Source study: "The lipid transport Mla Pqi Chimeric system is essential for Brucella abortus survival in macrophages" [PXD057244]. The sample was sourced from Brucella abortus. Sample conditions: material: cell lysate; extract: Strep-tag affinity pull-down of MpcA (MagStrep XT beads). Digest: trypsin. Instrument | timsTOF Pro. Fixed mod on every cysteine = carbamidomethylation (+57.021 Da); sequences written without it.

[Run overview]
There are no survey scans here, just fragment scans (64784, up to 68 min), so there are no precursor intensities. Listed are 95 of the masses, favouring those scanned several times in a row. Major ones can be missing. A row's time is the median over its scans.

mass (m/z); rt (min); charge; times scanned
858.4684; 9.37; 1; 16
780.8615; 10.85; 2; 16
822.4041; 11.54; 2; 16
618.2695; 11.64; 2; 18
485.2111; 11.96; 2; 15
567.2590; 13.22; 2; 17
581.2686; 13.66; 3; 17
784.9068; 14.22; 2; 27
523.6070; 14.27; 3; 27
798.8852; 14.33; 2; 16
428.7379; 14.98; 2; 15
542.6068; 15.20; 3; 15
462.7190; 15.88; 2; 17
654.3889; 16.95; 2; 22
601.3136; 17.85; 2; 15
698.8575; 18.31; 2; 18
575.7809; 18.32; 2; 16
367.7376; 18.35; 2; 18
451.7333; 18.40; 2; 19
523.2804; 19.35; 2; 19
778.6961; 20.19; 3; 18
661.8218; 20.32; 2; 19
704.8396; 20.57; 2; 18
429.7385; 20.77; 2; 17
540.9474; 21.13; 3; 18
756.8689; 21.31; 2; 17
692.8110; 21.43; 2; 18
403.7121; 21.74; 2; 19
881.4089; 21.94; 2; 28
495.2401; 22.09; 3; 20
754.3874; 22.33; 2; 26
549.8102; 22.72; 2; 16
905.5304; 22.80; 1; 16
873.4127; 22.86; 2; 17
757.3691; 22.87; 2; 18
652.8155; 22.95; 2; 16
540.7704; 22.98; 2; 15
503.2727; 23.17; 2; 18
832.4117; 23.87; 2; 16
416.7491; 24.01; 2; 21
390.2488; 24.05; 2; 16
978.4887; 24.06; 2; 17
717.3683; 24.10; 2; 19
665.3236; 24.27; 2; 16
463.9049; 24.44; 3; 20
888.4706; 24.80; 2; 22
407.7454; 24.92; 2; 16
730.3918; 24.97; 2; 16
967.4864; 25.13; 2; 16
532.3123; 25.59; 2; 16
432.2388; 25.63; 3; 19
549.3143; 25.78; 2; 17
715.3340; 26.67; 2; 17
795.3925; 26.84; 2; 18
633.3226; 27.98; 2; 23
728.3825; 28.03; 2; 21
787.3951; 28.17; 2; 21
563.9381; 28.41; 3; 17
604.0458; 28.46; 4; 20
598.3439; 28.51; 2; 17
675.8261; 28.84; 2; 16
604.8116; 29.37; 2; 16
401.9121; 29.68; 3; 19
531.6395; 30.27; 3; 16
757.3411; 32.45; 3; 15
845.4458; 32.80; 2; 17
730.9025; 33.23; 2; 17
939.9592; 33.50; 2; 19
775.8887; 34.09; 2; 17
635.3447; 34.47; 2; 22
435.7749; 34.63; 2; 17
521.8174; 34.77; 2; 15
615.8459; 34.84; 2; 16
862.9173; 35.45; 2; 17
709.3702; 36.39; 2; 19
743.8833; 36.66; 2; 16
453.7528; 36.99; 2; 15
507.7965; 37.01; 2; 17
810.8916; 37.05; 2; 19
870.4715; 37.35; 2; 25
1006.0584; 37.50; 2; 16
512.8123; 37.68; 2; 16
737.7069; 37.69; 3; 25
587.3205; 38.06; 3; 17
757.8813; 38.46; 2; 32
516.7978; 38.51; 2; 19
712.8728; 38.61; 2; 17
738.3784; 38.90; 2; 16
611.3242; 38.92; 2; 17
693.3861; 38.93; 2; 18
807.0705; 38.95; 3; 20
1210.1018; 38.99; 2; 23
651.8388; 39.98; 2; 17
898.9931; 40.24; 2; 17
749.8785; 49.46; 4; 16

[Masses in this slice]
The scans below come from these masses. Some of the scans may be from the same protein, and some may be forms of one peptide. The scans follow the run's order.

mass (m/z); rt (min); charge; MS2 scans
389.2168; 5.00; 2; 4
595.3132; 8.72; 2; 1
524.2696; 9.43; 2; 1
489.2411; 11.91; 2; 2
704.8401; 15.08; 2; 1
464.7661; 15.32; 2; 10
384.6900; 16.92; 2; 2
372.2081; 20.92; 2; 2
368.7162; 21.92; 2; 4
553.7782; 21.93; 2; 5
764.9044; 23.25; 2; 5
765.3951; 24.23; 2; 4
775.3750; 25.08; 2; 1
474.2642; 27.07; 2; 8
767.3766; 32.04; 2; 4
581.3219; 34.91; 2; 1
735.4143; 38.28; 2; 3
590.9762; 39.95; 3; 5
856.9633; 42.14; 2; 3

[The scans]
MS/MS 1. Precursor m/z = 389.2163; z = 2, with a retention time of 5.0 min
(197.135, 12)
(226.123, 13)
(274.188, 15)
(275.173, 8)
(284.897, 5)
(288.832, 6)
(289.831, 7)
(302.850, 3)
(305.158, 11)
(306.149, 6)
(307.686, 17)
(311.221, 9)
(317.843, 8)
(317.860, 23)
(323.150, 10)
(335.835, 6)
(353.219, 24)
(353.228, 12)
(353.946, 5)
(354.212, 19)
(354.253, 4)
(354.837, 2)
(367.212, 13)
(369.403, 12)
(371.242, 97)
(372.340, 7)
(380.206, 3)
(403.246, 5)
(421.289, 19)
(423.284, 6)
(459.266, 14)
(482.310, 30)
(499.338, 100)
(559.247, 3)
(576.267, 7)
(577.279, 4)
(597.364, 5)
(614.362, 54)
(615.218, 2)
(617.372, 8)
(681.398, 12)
Ion assignments: none
Candidate peptides: no reliable match

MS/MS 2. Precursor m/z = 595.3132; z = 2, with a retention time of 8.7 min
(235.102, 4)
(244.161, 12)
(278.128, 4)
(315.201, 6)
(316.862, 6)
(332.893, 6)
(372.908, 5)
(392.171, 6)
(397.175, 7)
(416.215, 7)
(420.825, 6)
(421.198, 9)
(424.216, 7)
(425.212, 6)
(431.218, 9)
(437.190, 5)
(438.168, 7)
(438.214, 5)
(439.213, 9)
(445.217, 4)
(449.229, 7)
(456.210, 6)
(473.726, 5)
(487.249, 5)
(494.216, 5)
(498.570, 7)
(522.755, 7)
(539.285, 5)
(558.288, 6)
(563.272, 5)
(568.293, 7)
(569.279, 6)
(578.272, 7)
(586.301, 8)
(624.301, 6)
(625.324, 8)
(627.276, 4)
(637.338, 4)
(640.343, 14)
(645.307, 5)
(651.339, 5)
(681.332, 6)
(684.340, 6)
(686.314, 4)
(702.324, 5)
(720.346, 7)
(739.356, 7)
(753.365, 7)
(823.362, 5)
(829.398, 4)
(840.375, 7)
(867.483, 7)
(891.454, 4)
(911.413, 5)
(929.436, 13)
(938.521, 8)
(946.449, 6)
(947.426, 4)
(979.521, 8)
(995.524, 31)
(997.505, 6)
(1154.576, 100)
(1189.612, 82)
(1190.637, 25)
Ion assignments: y3+ = 315.20; internal-NITS = 416.22; b5+ = 437.19; b9++ = 438.21; b10++ = 473.73; y5+ = 539.29; y11-NH3++ = 558.29; precursor-H2O++ = 586.30; y6+ = 640.34; b8-H2O+ = 720.35; y8+ = 867.48; b10-NH3+ = 929.44; y9+ = 938.52; b10+ = 946.45; y10+ = 995.52; precursor+ = 1189.61
Candidate peptides:
  GHGANITSHAPK	90%
Source protein: Serine aminopeptidase S33 domain-containing protein (BruAb1_1453, Q57C52)

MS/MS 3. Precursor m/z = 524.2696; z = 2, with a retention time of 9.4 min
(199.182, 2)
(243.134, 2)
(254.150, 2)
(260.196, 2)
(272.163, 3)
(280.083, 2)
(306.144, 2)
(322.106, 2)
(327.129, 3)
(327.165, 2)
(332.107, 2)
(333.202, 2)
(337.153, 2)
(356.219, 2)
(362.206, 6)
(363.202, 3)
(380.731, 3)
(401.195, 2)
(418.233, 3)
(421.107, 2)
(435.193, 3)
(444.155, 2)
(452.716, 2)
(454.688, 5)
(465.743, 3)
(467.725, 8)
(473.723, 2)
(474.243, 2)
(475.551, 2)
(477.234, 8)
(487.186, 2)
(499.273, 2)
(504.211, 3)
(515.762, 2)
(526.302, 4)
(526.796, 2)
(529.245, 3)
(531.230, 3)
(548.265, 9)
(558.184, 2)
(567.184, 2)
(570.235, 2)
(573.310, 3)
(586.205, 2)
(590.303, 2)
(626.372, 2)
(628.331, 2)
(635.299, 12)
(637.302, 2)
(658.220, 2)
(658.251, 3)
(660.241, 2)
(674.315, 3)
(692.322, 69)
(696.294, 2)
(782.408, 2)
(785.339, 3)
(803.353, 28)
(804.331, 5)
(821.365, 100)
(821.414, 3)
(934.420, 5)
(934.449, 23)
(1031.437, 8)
Ion assignments: a2+ = 199.18; internal-IE = 243.13; b3+ = 356.22; y3+ = 362.21; y9++ = 467.73; y4+ = 477.23; precursor-NH3++ = 515.76; y5+ = 548.27; y6+ = 635.30; y7-H2O+ = 674.32; y7+ = 692.32; y8-H2O+ = 803.35; y8-NH3+ = 804.33; y8+ = 821.37; y9+ = 934.45
Candidate peptides:
  IIEGSADNTK	99%
Source protein: Bifunctional enzyme IspD/IspF (ispDF, Q57D18)

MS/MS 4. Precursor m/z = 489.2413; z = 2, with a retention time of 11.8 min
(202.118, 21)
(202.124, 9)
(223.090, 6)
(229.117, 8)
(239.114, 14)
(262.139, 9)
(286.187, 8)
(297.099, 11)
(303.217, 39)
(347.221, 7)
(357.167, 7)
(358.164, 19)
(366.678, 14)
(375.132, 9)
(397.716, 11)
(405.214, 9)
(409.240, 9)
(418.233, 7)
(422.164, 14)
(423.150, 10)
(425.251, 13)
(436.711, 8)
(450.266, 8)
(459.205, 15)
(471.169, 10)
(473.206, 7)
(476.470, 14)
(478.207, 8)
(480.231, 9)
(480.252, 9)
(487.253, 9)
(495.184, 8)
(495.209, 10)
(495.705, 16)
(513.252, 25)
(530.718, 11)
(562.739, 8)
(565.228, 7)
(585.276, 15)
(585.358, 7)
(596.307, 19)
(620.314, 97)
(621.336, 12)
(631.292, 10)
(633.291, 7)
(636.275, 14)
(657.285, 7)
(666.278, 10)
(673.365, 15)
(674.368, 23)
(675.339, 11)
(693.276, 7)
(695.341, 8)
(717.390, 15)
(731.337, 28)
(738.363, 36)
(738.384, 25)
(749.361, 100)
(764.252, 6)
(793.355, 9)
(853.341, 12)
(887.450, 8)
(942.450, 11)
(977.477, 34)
Ion assignments: b2+ = 229.12; y2-NH3+ = 286.19; y2+ = 303.22; b3+ = 358.16; y6-NH3++ = 366.68; y3+ = 418.23; precursor-H2O++ = 480.23; y5+ = 620.31; y6-H2O+ = 731.34; y6+ = 749.36
Candidate peptides:
  DIEMADKR	95%
Source protein: Bifunctional enzyme IspD/IspF (ispDF, Q57D18)

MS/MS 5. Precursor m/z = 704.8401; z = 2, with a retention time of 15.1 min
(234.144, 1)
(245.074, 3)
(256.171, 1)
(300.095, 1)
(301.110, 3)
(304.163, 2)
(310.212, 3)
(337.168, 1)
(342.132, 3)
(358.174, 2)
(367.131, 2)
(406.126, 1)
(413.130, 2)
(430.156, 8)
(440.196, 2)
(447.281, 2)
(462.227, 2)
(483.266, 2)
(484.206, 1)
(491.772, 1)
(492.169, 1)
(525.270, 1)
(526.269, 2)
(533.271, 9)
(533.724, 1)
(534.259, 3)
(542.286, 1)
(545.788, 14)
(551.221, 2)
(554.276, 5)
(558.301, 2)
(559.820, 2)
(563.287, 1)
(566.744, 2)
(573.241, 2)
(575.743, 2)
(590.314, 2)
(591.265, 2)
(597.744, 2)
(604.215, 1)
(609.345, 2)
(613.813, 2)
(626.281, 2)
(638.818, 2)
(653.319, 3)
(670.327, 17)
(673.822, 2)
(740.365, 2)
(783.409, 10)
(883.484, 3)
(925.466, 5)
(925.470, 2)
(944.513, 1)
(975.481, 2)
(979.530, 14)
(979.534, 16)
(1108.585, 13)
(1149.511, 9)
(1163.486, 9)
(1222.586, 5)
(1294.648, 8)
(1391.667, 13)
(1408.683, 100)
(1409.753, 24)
Ion assignments: b3+ = 301.11; y2+ = 304.16; internal-PVI = 310.21; internal-DEP = 342.13; y3-NH3+ = 358.17; b4-NH3+ = 413.13; b4+ = 430.16; y4+ = 462.23; y5+ = 533.27; y10-H2O++ = 545.79; b6+ = 626.28; y12-H2O++ = 638.82; y6+ = 670.33; y7+ = 783.41; y9+ = 979.53; y10+ = 1108.59; y12+ = 1294.65; precursor+ = 1408.68
Candidate peptides:
  NADEPVIHASAER	90%
Source protein: Conserved domain protein (BruAb2_0638, Q577Y5)

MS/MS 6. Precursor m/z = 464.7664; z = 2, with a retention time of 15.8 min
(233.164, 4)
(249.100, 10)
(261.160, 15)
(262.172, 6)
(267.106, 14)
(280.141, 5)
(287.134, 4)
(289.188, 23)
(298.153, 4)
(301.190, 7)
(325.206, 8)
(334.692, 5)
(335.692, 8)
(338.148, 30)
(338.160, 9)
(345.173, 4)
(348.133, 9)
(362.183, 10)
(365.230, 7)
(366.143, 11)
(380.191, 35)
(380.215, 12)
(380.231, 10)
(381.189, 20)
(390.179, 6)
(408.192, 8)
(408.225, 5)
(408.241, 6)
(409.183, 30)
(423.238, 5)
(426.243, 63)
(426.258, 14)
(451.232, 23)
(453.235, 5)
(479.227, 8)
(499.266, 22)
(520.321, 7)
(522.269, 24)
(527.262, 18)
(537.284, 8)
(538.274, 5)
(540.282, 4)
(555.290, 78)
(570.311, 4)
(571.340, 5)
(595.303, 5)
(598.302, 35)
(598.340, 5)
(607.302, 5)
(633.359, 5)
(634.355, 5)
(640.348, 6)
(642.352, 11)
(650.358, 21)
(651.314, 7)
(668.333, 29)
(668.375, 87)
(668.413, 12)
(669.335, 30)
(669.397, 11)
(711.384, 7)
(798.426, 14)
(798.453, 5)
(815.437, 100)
Ion assignments: a2+ = 233.16; b2+ = 261.16; internal-HAA = 280.14; y3+ = 289.19; y6++ = 334.69; internal-EHA = 338.15; internal-IEH-H2O = 362.18; internal-IEH = 380.19; y7++ = 408.23; internal-EHAA = 409.18; y4+ = 426.24; internal-IEHA = 451.23; internal-FIEH = 527.26; y5-H2O+ = 537.28; y5+ = 555.29; b5+ = 640.35; y6-H2O+ = 650.36; y6+ = 668.38; b6+ = 711.38; y7+ = 815.44
Candidate peptides:
  IFIEHAAK	99%
Source protein: Bifunctional enzyme IspD/IspF (ispDF, Q57D18)

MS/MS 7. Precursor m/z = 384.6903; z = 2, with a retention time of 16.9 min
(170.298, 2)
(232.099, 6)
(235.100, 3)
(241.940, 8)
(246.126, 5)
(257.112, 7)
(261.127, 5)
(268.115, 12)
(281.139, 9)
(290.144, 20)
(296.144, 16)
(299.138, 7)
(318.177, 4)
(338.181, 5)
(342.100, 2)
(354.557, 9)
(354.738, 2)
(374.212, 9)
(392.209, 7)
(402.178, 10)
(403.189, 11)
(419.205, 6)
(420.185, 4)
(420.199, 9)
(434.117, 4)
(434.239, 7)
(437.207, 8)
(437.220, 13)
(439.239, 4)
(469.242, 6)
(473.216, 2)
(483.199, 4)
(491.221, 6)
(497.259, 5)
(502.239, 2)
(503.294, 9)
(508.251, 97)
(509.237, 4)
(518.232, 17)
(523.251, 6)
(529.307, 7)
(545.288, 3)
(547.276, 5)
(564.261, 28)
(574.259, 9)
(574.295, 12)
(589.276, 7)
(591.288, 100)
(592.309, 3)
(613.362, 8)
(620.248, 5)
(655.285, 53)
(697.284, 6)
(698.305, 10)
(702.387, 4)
Ion assignments: none
Candidate peptides: no peptide assigned

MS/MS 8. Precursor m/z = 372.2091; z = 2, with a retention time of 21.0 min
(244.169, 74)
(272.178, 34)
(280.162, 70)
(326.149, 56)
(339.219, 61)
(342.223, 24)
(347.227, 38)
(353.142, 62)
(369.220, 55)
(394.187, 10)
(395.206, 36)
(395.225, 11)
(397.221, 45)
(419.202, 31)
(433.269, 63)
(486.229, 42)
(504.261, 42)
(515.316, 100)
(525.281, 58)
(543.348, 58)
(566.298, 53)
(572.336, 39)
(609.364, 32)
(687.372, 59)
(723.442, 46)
Ion assignments: none
Candidate peptides: unassigned

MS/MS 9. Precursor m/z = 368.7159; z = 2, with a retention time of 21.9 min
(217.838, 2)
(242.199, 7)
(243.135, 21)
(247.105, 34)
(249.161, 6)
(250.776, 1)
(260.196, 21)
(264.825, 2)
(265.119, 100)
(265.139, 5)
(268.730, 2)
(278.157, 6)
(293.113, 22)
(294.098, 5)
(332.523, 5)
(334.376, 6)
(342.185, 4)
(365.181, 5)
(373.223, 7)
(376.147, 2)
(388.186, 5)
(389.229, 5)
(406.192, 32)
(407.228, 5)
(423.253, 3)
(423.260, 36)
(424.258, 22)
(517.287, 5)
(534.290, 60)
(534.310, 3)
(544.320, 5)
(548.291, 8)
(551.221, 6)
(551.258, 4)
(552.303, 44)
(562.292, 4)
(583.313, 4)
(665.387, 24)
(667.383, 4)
Ion assignments: none
Candidate peptides: not identified

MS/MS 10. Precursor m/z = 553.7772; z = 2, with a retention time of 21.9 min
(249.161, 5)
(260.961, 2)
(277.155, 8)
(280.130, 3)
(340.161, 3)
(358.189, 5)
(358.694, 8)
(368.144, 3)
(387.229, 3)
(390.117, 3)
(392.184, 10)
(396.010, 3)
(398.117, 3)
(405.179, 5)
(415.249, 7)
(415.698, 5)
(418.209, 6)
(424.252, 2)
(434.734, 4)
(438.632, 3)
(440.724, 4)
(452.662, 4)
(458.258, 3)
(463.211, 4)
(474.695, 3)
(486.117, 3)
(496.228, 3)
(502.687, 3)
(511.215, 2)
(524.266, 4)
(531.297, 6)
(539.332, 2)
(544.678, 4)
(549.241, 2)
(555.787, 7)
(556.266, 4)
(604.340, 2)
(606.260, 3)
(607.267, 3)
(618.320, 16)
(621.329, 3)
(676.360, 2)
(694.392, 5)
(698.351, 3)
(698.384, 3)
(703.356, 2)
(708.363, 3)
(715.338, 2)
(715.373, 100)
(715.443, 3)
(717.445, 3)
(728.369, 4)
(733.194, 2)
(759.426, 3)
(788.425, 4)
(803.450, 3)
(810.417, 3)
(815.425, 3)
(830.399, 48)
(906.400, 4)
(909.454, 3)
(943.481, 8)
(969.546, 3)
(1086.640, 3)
Ion assignments: a2+ = 249.16; b2+ = 277.16; y6++ = 358.19; b3+ = 392.18; y7++ = 415.70; y3+ = 418.21; y4+ = 531.30; y5+ = 618.32; y6-NH3+ = 698.35; y6+ = 715.37; y7+ = 830.40; y8+ = 943.48
Candidate peptides:
  YLDPSIQDR	99%
Source protein: Conserved domain protein (BruAb2_0638, Q577Y5)

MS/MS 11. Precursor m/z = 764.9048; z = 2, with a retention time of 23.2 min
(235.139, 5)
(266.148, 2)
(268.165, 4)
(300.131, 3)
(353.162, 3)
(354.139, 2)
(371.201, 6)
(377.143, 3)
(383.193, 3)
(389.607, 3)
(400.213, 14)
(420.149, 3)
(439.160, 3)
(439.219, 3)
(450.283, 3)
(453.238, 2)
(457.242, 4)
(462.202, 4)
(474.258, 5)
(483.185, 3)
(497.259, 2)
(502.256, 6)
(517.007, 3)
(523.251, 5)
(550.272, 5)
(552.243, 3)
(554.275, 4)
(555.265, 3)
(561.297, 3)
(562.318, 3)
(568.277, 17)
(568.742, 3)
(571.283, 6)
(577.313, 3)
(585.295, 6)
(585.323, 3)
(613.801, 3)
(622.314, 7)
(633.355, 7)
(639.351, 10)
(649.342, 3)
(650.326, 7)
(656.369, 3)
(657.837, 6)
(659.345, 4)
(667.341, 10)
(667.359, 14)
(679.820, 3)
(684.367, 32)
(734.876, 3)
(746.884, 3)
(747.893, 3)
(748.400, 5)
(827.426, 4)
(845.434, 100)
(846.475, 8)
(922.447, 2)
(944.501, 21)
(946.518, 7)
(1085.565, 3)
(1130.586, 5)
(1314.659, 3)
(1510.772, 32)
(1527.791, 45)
Ion assignments: b3-H2O+ = 268.17; internal-NGQ = 300.13; b4-NH3+ = 383.19; b4+ = 400.21; b5+ = 457.24; y5+ = 562.32; b6-NH3+ = 568.28; b6+ = 585.30; y12-NH3++ = 613.80; y12++ = 622.31; y6+ = 633.36; a7+ = 656.37; y13++ = 657.84; b7-NH3+ = 667.34; b7+ = 684.37; y8-H2O+ = 827.43; y8+ = 845.43; y9+ = 944.50; y13+ = 1314.66
Candidate peptides:
  LTANGQVPDANTLSK	99%
Source protein: Ribosomal protein P2 (BruAb1_0456, Q57ET3)

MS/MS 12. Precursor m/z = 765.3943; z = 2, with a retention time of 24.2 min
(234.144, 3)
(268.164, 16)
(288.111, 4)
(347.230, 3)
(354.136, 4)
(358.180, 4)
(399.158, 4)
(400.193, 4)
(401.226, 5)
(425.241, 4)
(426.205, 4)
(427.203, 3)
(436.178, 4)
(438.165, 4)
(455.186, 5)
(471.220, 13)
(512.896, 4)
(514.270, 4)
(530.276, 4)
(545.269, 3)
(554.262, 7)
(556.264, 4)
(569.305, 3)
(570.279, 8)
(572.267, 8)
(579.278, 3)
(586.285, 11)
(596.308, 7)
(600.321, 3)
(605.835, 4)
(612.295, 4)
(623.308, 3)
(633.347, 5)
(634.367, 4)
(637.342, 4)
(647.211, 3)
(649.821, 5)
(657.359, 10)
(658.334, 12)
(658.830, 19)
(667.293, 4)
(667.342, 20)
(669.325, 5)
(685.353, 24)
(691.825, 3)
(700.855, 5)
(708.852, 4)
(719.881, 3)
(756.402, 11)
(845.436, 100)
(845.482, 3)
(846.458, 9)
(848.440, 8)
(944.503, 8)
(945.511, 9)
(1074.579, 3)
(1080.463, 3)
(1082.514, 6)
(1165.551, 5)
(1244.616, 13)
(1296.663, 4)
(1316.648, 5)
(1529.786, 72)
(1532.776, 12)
Compared with scan 11, the neutral mass is about 0.98 Da heavier. The peaks in common include scan 11's y6+, y8+ and y9+. Shifted by that mass, divided by the ion's charge: scan 11's b6+ to 586.29, b7+ to 685.35, y13++ to 658.33.
Ion assignments: y2+ = 234.14; b3-H2O+ = 268.16; y3+ = 347.23; b6+ = 586.29; y6+ = 633.35; y13-NH3++ = 649.82; a7+ = 657.36; y13++ = 658.33; y13++ isotope = 658.83; b7-H2O+ = 667.34; b7+ = 685.35; y14++ = 708.85; precursor-H2O++ = 756.40; y8+ = 845.44; y9+ = 944.50; y9+ isotope = 945.51; b11+ = 1082.51; b12-H2O+ = 1165.55; y12+ = 1244.62; b13+ = 1296.66; precursor+ = 1529.79
Candidate peptides:
  LTAN(deam)GQVPDANTLSK	95%
Source protein: Ribosomal protein P2 (BruAb1_0456, Q57ET3)

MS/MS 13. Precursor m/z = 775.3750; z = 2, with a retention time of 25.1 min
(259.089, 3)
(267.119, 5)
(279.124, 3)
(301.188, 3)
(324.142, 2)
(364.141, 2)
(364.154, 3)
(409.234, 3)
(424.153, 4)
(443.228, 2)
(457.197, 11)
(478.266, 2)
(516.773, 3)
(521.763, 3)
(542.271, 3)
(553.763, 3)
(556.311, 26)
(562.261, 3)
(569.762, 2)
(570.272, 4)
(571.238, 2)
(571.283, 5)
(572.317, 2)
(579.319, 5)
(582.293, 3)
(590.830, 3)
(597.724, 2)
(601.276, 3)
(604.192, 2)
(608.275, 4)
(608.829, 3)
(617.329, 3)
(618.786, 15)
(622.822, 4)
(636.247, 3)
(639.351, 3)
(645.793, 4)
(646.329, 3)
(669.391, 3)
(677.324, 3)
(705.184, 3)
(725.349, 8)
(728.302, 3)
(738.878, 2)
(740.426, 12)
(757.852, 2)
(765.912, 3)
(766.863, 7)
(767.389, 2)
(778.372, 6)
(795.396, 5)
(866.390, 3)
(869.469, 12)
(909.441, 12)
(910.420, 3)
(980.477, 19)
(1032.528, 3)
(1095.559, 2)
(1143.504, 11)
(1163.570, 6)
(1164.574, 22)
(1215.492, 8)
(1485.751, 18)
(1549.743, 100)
Ion assignments: b4+ = 457.20; y4+ = 478.27; b5+ = 570.27; y5+ = 579.32; precursor-NH3++ = 766.86; y7-NH3+ = 778.37; y7+ = 795.40; y8+ = 909.44; y9+ = 980.48; b11+ = 1143.50; precursor+ = 1549.74
Candidate peptides:
  TPEEIANDTTAM(ox)IK	99%
Source protein: Conserved domain protein (BruAb2_0638, Q577Y5)

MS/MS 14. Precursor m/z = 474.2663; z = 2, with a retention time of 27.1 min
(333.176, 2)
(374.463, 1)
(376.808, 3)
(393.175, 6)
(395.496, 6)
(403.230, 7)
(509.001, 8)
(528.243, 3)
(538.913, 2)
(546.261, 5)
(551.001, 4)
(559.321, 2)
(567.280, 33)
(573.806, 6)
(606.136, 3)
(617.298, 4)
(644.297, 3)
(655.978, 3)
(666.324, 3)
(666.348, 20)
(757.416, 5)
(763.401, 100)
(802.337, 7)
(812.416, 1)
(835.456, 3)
Ion assignments: none
Candidate peptides: no confident match

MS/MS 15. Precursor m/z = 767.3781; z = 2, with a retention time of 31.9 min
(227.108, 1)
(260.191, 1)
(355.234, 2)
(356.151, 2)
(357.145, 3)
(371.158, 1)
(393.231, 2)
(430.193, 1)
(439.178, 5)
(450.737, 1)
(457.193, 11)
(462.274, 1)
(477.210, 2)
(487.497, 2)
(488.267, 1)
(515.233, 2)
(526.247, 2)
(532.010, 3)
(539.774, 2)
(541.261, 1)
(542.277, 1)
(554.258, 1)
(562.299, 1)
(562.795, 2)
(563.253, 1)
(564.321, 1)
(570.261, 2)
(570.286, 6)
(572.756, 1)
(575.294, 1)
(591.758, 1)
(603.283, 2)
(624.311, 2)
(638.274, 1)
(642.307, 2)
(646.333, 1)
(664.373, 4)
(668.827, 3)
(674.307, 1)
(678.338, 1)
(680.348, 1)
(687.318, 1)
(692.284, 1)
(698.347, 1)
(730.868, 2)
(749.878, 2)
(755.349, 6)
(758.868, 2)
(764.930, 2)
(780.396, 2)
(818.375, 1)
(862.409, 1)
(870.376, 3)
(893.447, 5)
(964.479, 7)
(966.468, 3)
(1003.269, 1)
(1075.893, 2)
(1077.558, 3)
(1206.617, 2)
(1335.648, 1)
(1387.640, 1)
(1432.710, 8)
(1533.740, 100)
Compared with scan 13, the neutral mass is about 15.99 Da lighter. The peaks in common include scan 13's b4+ and b5+. Moved by the same mass: scan 13's y4+ to 462.27, y8+ to 893.45, y9+ to 964.48.
Ion assignments: b4-H2O+ = 439.18; b4+ = 457.19; y4+ = 462.27; b5+ = 570.29; y6+ = 664.37; b7+ = 755.35; precursor-NH3++ = 758.87; b8+ = 870.38; y8+ = 893.45; y9+ = 964.48; y10+ = 1077.56; y11+ = 1206.62; y12+ = 1335.65; b13+ = 1387.64; y13+ = 1432.71; precursor+ = 1533.74
Candidate peptides:
  TPEEIANDTTAMIK	99%
Source protein: Conserved domain protein (BruAb2_0638, Q577Y5)

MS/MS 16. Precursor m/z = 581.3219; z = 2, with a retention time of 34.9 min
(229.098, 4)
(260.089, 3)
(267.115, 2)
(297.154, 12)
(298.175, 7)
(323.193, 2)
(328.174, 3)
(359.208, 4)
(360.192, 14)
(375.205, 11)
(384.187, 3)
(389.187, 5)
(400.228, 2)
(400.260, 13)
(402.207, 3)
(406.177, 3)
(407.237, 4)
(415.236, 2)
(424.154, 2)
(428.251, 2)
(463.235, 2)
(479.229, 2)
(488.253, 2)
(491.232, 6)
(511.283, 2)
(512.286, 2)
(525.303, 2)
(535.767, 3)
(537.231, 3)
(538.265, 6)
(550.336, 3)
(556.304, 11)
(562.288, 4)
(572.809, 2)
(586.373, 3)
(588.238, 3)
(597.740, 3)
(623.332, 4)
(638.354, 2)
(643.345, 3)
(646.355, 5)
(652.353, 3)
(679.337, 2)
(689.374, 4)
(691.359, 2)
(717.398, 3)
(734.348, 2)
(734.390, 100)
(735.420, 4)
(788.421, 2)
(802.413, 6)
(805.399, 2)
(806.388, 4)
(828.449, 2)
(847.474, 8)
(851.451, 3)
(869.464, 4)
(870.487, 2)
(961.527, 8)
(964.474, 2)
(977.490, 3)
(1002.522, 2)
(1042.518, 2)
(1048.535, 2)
Ion assignments: b3-H2O+ = 297.15; internal-PVY = 360.19; y3+ = 375.21; b4+ = 428.25; internal-PVYM = 491.23; b5+ = 525.30; y4+ = 538.27; precursor-NH3++ = 572.81; y6+ = 734.39; y7+ = 847.47; y8+ = 961.53
Candidate peptides:
  LSNIPVYMPK	99%
Source protein: Conserved domain protein (BruAb2_0638, Q577Y5)

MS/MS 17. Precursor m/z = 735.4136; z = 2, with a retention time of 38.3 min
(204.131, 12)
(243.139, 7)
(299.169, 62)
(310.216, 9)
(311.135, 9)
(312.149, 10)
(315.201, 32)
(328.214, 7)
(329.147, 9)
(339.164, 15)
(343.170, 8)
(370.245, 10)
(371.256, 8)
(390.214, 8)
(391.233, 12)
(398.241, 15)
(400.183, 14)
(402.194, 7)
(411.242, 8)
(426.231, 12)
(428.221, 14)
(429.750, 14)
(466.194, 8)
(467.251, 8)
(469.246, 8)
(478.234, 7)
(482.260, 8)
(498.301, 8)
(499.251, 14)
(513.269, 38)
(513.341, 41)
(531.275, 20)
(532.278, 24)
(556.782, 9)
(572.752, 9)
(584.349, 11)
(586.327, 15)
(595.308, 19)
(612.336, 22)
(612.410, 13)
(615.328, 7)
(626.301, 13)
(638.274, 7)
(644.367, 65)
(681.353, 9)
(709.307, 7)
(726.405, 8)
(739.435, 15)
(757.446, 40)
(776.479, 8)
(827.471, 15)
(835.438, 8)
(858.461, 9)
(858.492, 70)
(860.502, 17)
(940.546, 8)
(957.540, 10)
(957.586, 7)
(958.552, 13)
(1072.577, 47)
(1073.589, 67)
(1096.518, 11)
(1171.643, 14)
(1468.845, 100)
Ion assignments: b3+ = 299.17; y3+ = 315.20; internal-NVD = 329.15; a4+ = 370.25; b4+ = 398.24; internal-ANVD = 400.18; y4-H2O+ = 426.23; y8++ = 429.75; b5+ = 513.27; y5+ = 531.28; y11++ = 586.33; b6-NH3+ = 595.31; b6+ = 612.34; y6+ = 644.37; precursor-H2O++ = 726.41; y7-H2O+ = 739.44; y7+ = 757.45; y8+ = 858.49; y9-NH3+ = 940.55; y10+ = 1072.58; y11+ = 1171.64
Candidate peptides:
  IANVDVTLISEAPK	99%
Source protein: Bifunctional enzyme IspD/IspF (ispDF, Q57D18)

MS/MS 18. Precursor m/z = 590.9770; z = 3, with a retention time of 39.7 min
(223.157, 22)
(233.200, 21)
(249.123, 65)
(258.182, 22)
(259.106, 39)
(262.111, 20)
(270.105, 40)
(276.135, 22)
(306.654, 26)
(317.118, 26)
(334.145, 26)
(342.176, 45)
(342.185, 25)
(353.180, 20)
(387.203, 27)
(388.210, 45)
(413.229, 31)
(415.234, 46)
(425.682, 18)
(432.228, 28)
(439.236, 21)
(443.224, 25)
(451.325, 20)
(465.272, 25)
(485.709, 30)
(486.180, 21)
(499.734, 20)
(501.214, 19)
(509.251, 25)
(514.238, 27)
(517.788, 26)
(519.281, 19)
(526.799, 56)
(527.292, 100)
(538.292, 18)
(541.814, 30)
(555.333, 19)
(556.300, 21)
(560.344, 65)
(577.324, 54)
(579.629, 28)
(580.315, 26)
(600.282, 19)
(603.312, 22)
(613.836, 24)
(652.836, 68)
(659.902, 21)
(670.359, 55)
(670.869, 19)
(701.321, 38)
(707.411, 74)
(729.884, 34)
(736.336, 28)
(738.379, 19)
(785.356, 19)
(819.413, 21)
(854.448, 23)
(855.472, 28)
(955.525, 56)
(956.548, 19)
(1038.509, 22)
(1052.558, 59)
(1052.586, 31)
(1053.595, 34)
Ion assignments: none
Candidate peptides: not identified

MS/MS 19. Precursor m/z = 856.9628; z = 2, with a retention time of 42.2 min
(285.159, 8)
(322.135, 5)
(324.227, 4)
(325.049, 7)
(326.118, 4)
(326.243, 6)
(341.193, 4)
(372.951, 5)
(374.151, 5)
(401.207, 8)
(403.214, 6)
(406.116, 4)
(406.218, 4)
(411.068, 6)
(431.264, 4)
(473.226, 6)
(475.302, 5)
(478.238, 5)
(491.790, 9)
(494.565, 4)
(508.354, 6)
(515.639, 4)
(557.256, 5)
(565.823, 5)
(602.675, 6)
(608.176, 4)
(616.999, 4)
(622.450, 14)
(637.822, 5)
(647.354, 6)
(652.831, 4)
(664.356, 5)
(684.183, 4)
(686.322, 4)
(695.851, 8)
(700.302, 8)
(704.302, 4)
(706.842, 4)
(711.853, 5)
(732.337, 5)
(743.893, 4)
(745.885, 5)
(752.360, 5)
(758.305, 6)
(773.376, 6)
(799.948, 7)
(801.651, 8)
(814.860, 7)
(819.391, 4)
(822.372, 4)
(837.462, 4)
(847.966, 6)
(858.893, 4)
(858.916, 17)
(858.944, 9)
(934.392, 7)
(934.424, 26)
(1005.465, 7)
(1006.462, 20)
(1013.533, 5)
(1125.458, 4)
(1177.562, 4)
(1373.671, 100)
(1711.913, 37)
Ion assignments: none
Candidate peptides: no reliable match

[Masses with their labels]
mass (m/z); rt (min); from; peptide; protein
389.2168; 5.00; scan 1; unlabelled; -
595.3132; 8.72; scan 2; GHGANITSHAPK; Serine aminopeptidase S33 domain-containing protein (Q57C52)
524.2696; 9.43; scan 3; IIEGSADNTK; ispDF
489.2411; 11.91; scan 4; DIEMADKR; ispDF
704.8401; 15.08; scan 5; NADEPVIHASAER; Conserved domain protein (Q577Y5)
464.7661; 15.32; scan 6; IFIEHAAK; ispDF
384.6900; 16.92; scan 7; unlabelled; -
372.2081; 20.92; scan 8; unlabelled; -
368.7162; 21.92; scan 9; unlabelled; -
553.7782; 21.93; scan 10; YLDPSIQDR; Conserved domain protein (Q577Y5)
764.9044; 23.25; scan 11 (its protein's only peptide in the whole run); LTANGQVPDANTLSK; Ribosomal protein P2 (Q57ET3) (rests on one peptide)
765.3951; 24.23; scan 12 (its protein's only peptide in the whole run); LTAN(deam)GQVPDANTLSK; Ribosomal protein P2 (Q57ET3) (rests on one peptide)
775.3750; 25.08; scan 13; TPEEIANDTTAM(ox)IK; Conserved domain protein (Q577Y5)
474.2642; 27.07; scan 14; unlabelled; -
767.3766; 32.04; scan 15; TPEEIANDTTAMIK; Conserved domain protein (Q577Y5)
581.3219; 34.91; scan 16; LSNIPVYMPK; Conserved domain protein (Q577Y5)
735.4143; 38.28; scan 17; IANVDVTLISEAPK; ispDF
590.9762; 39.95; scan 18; unlabelled; -
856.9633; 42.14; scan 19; unlabelled; -

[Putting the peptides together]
- Scans 3, 4, 6 and 17: 4 peptides of Bifunctional enzyme IspD/IspF (ispDF, Q57D18). These scans cover residues 196-205, 211-218, 303-310 and 319-332 of its 390 residues.
- Scans 5, 10, 13, 15 and 16: 4 peptides of Conserved domain protein (BruAb2_0638, Q577Y5). These scans cover residues 39-61, 319-332 and 360-368 of its 470 residues.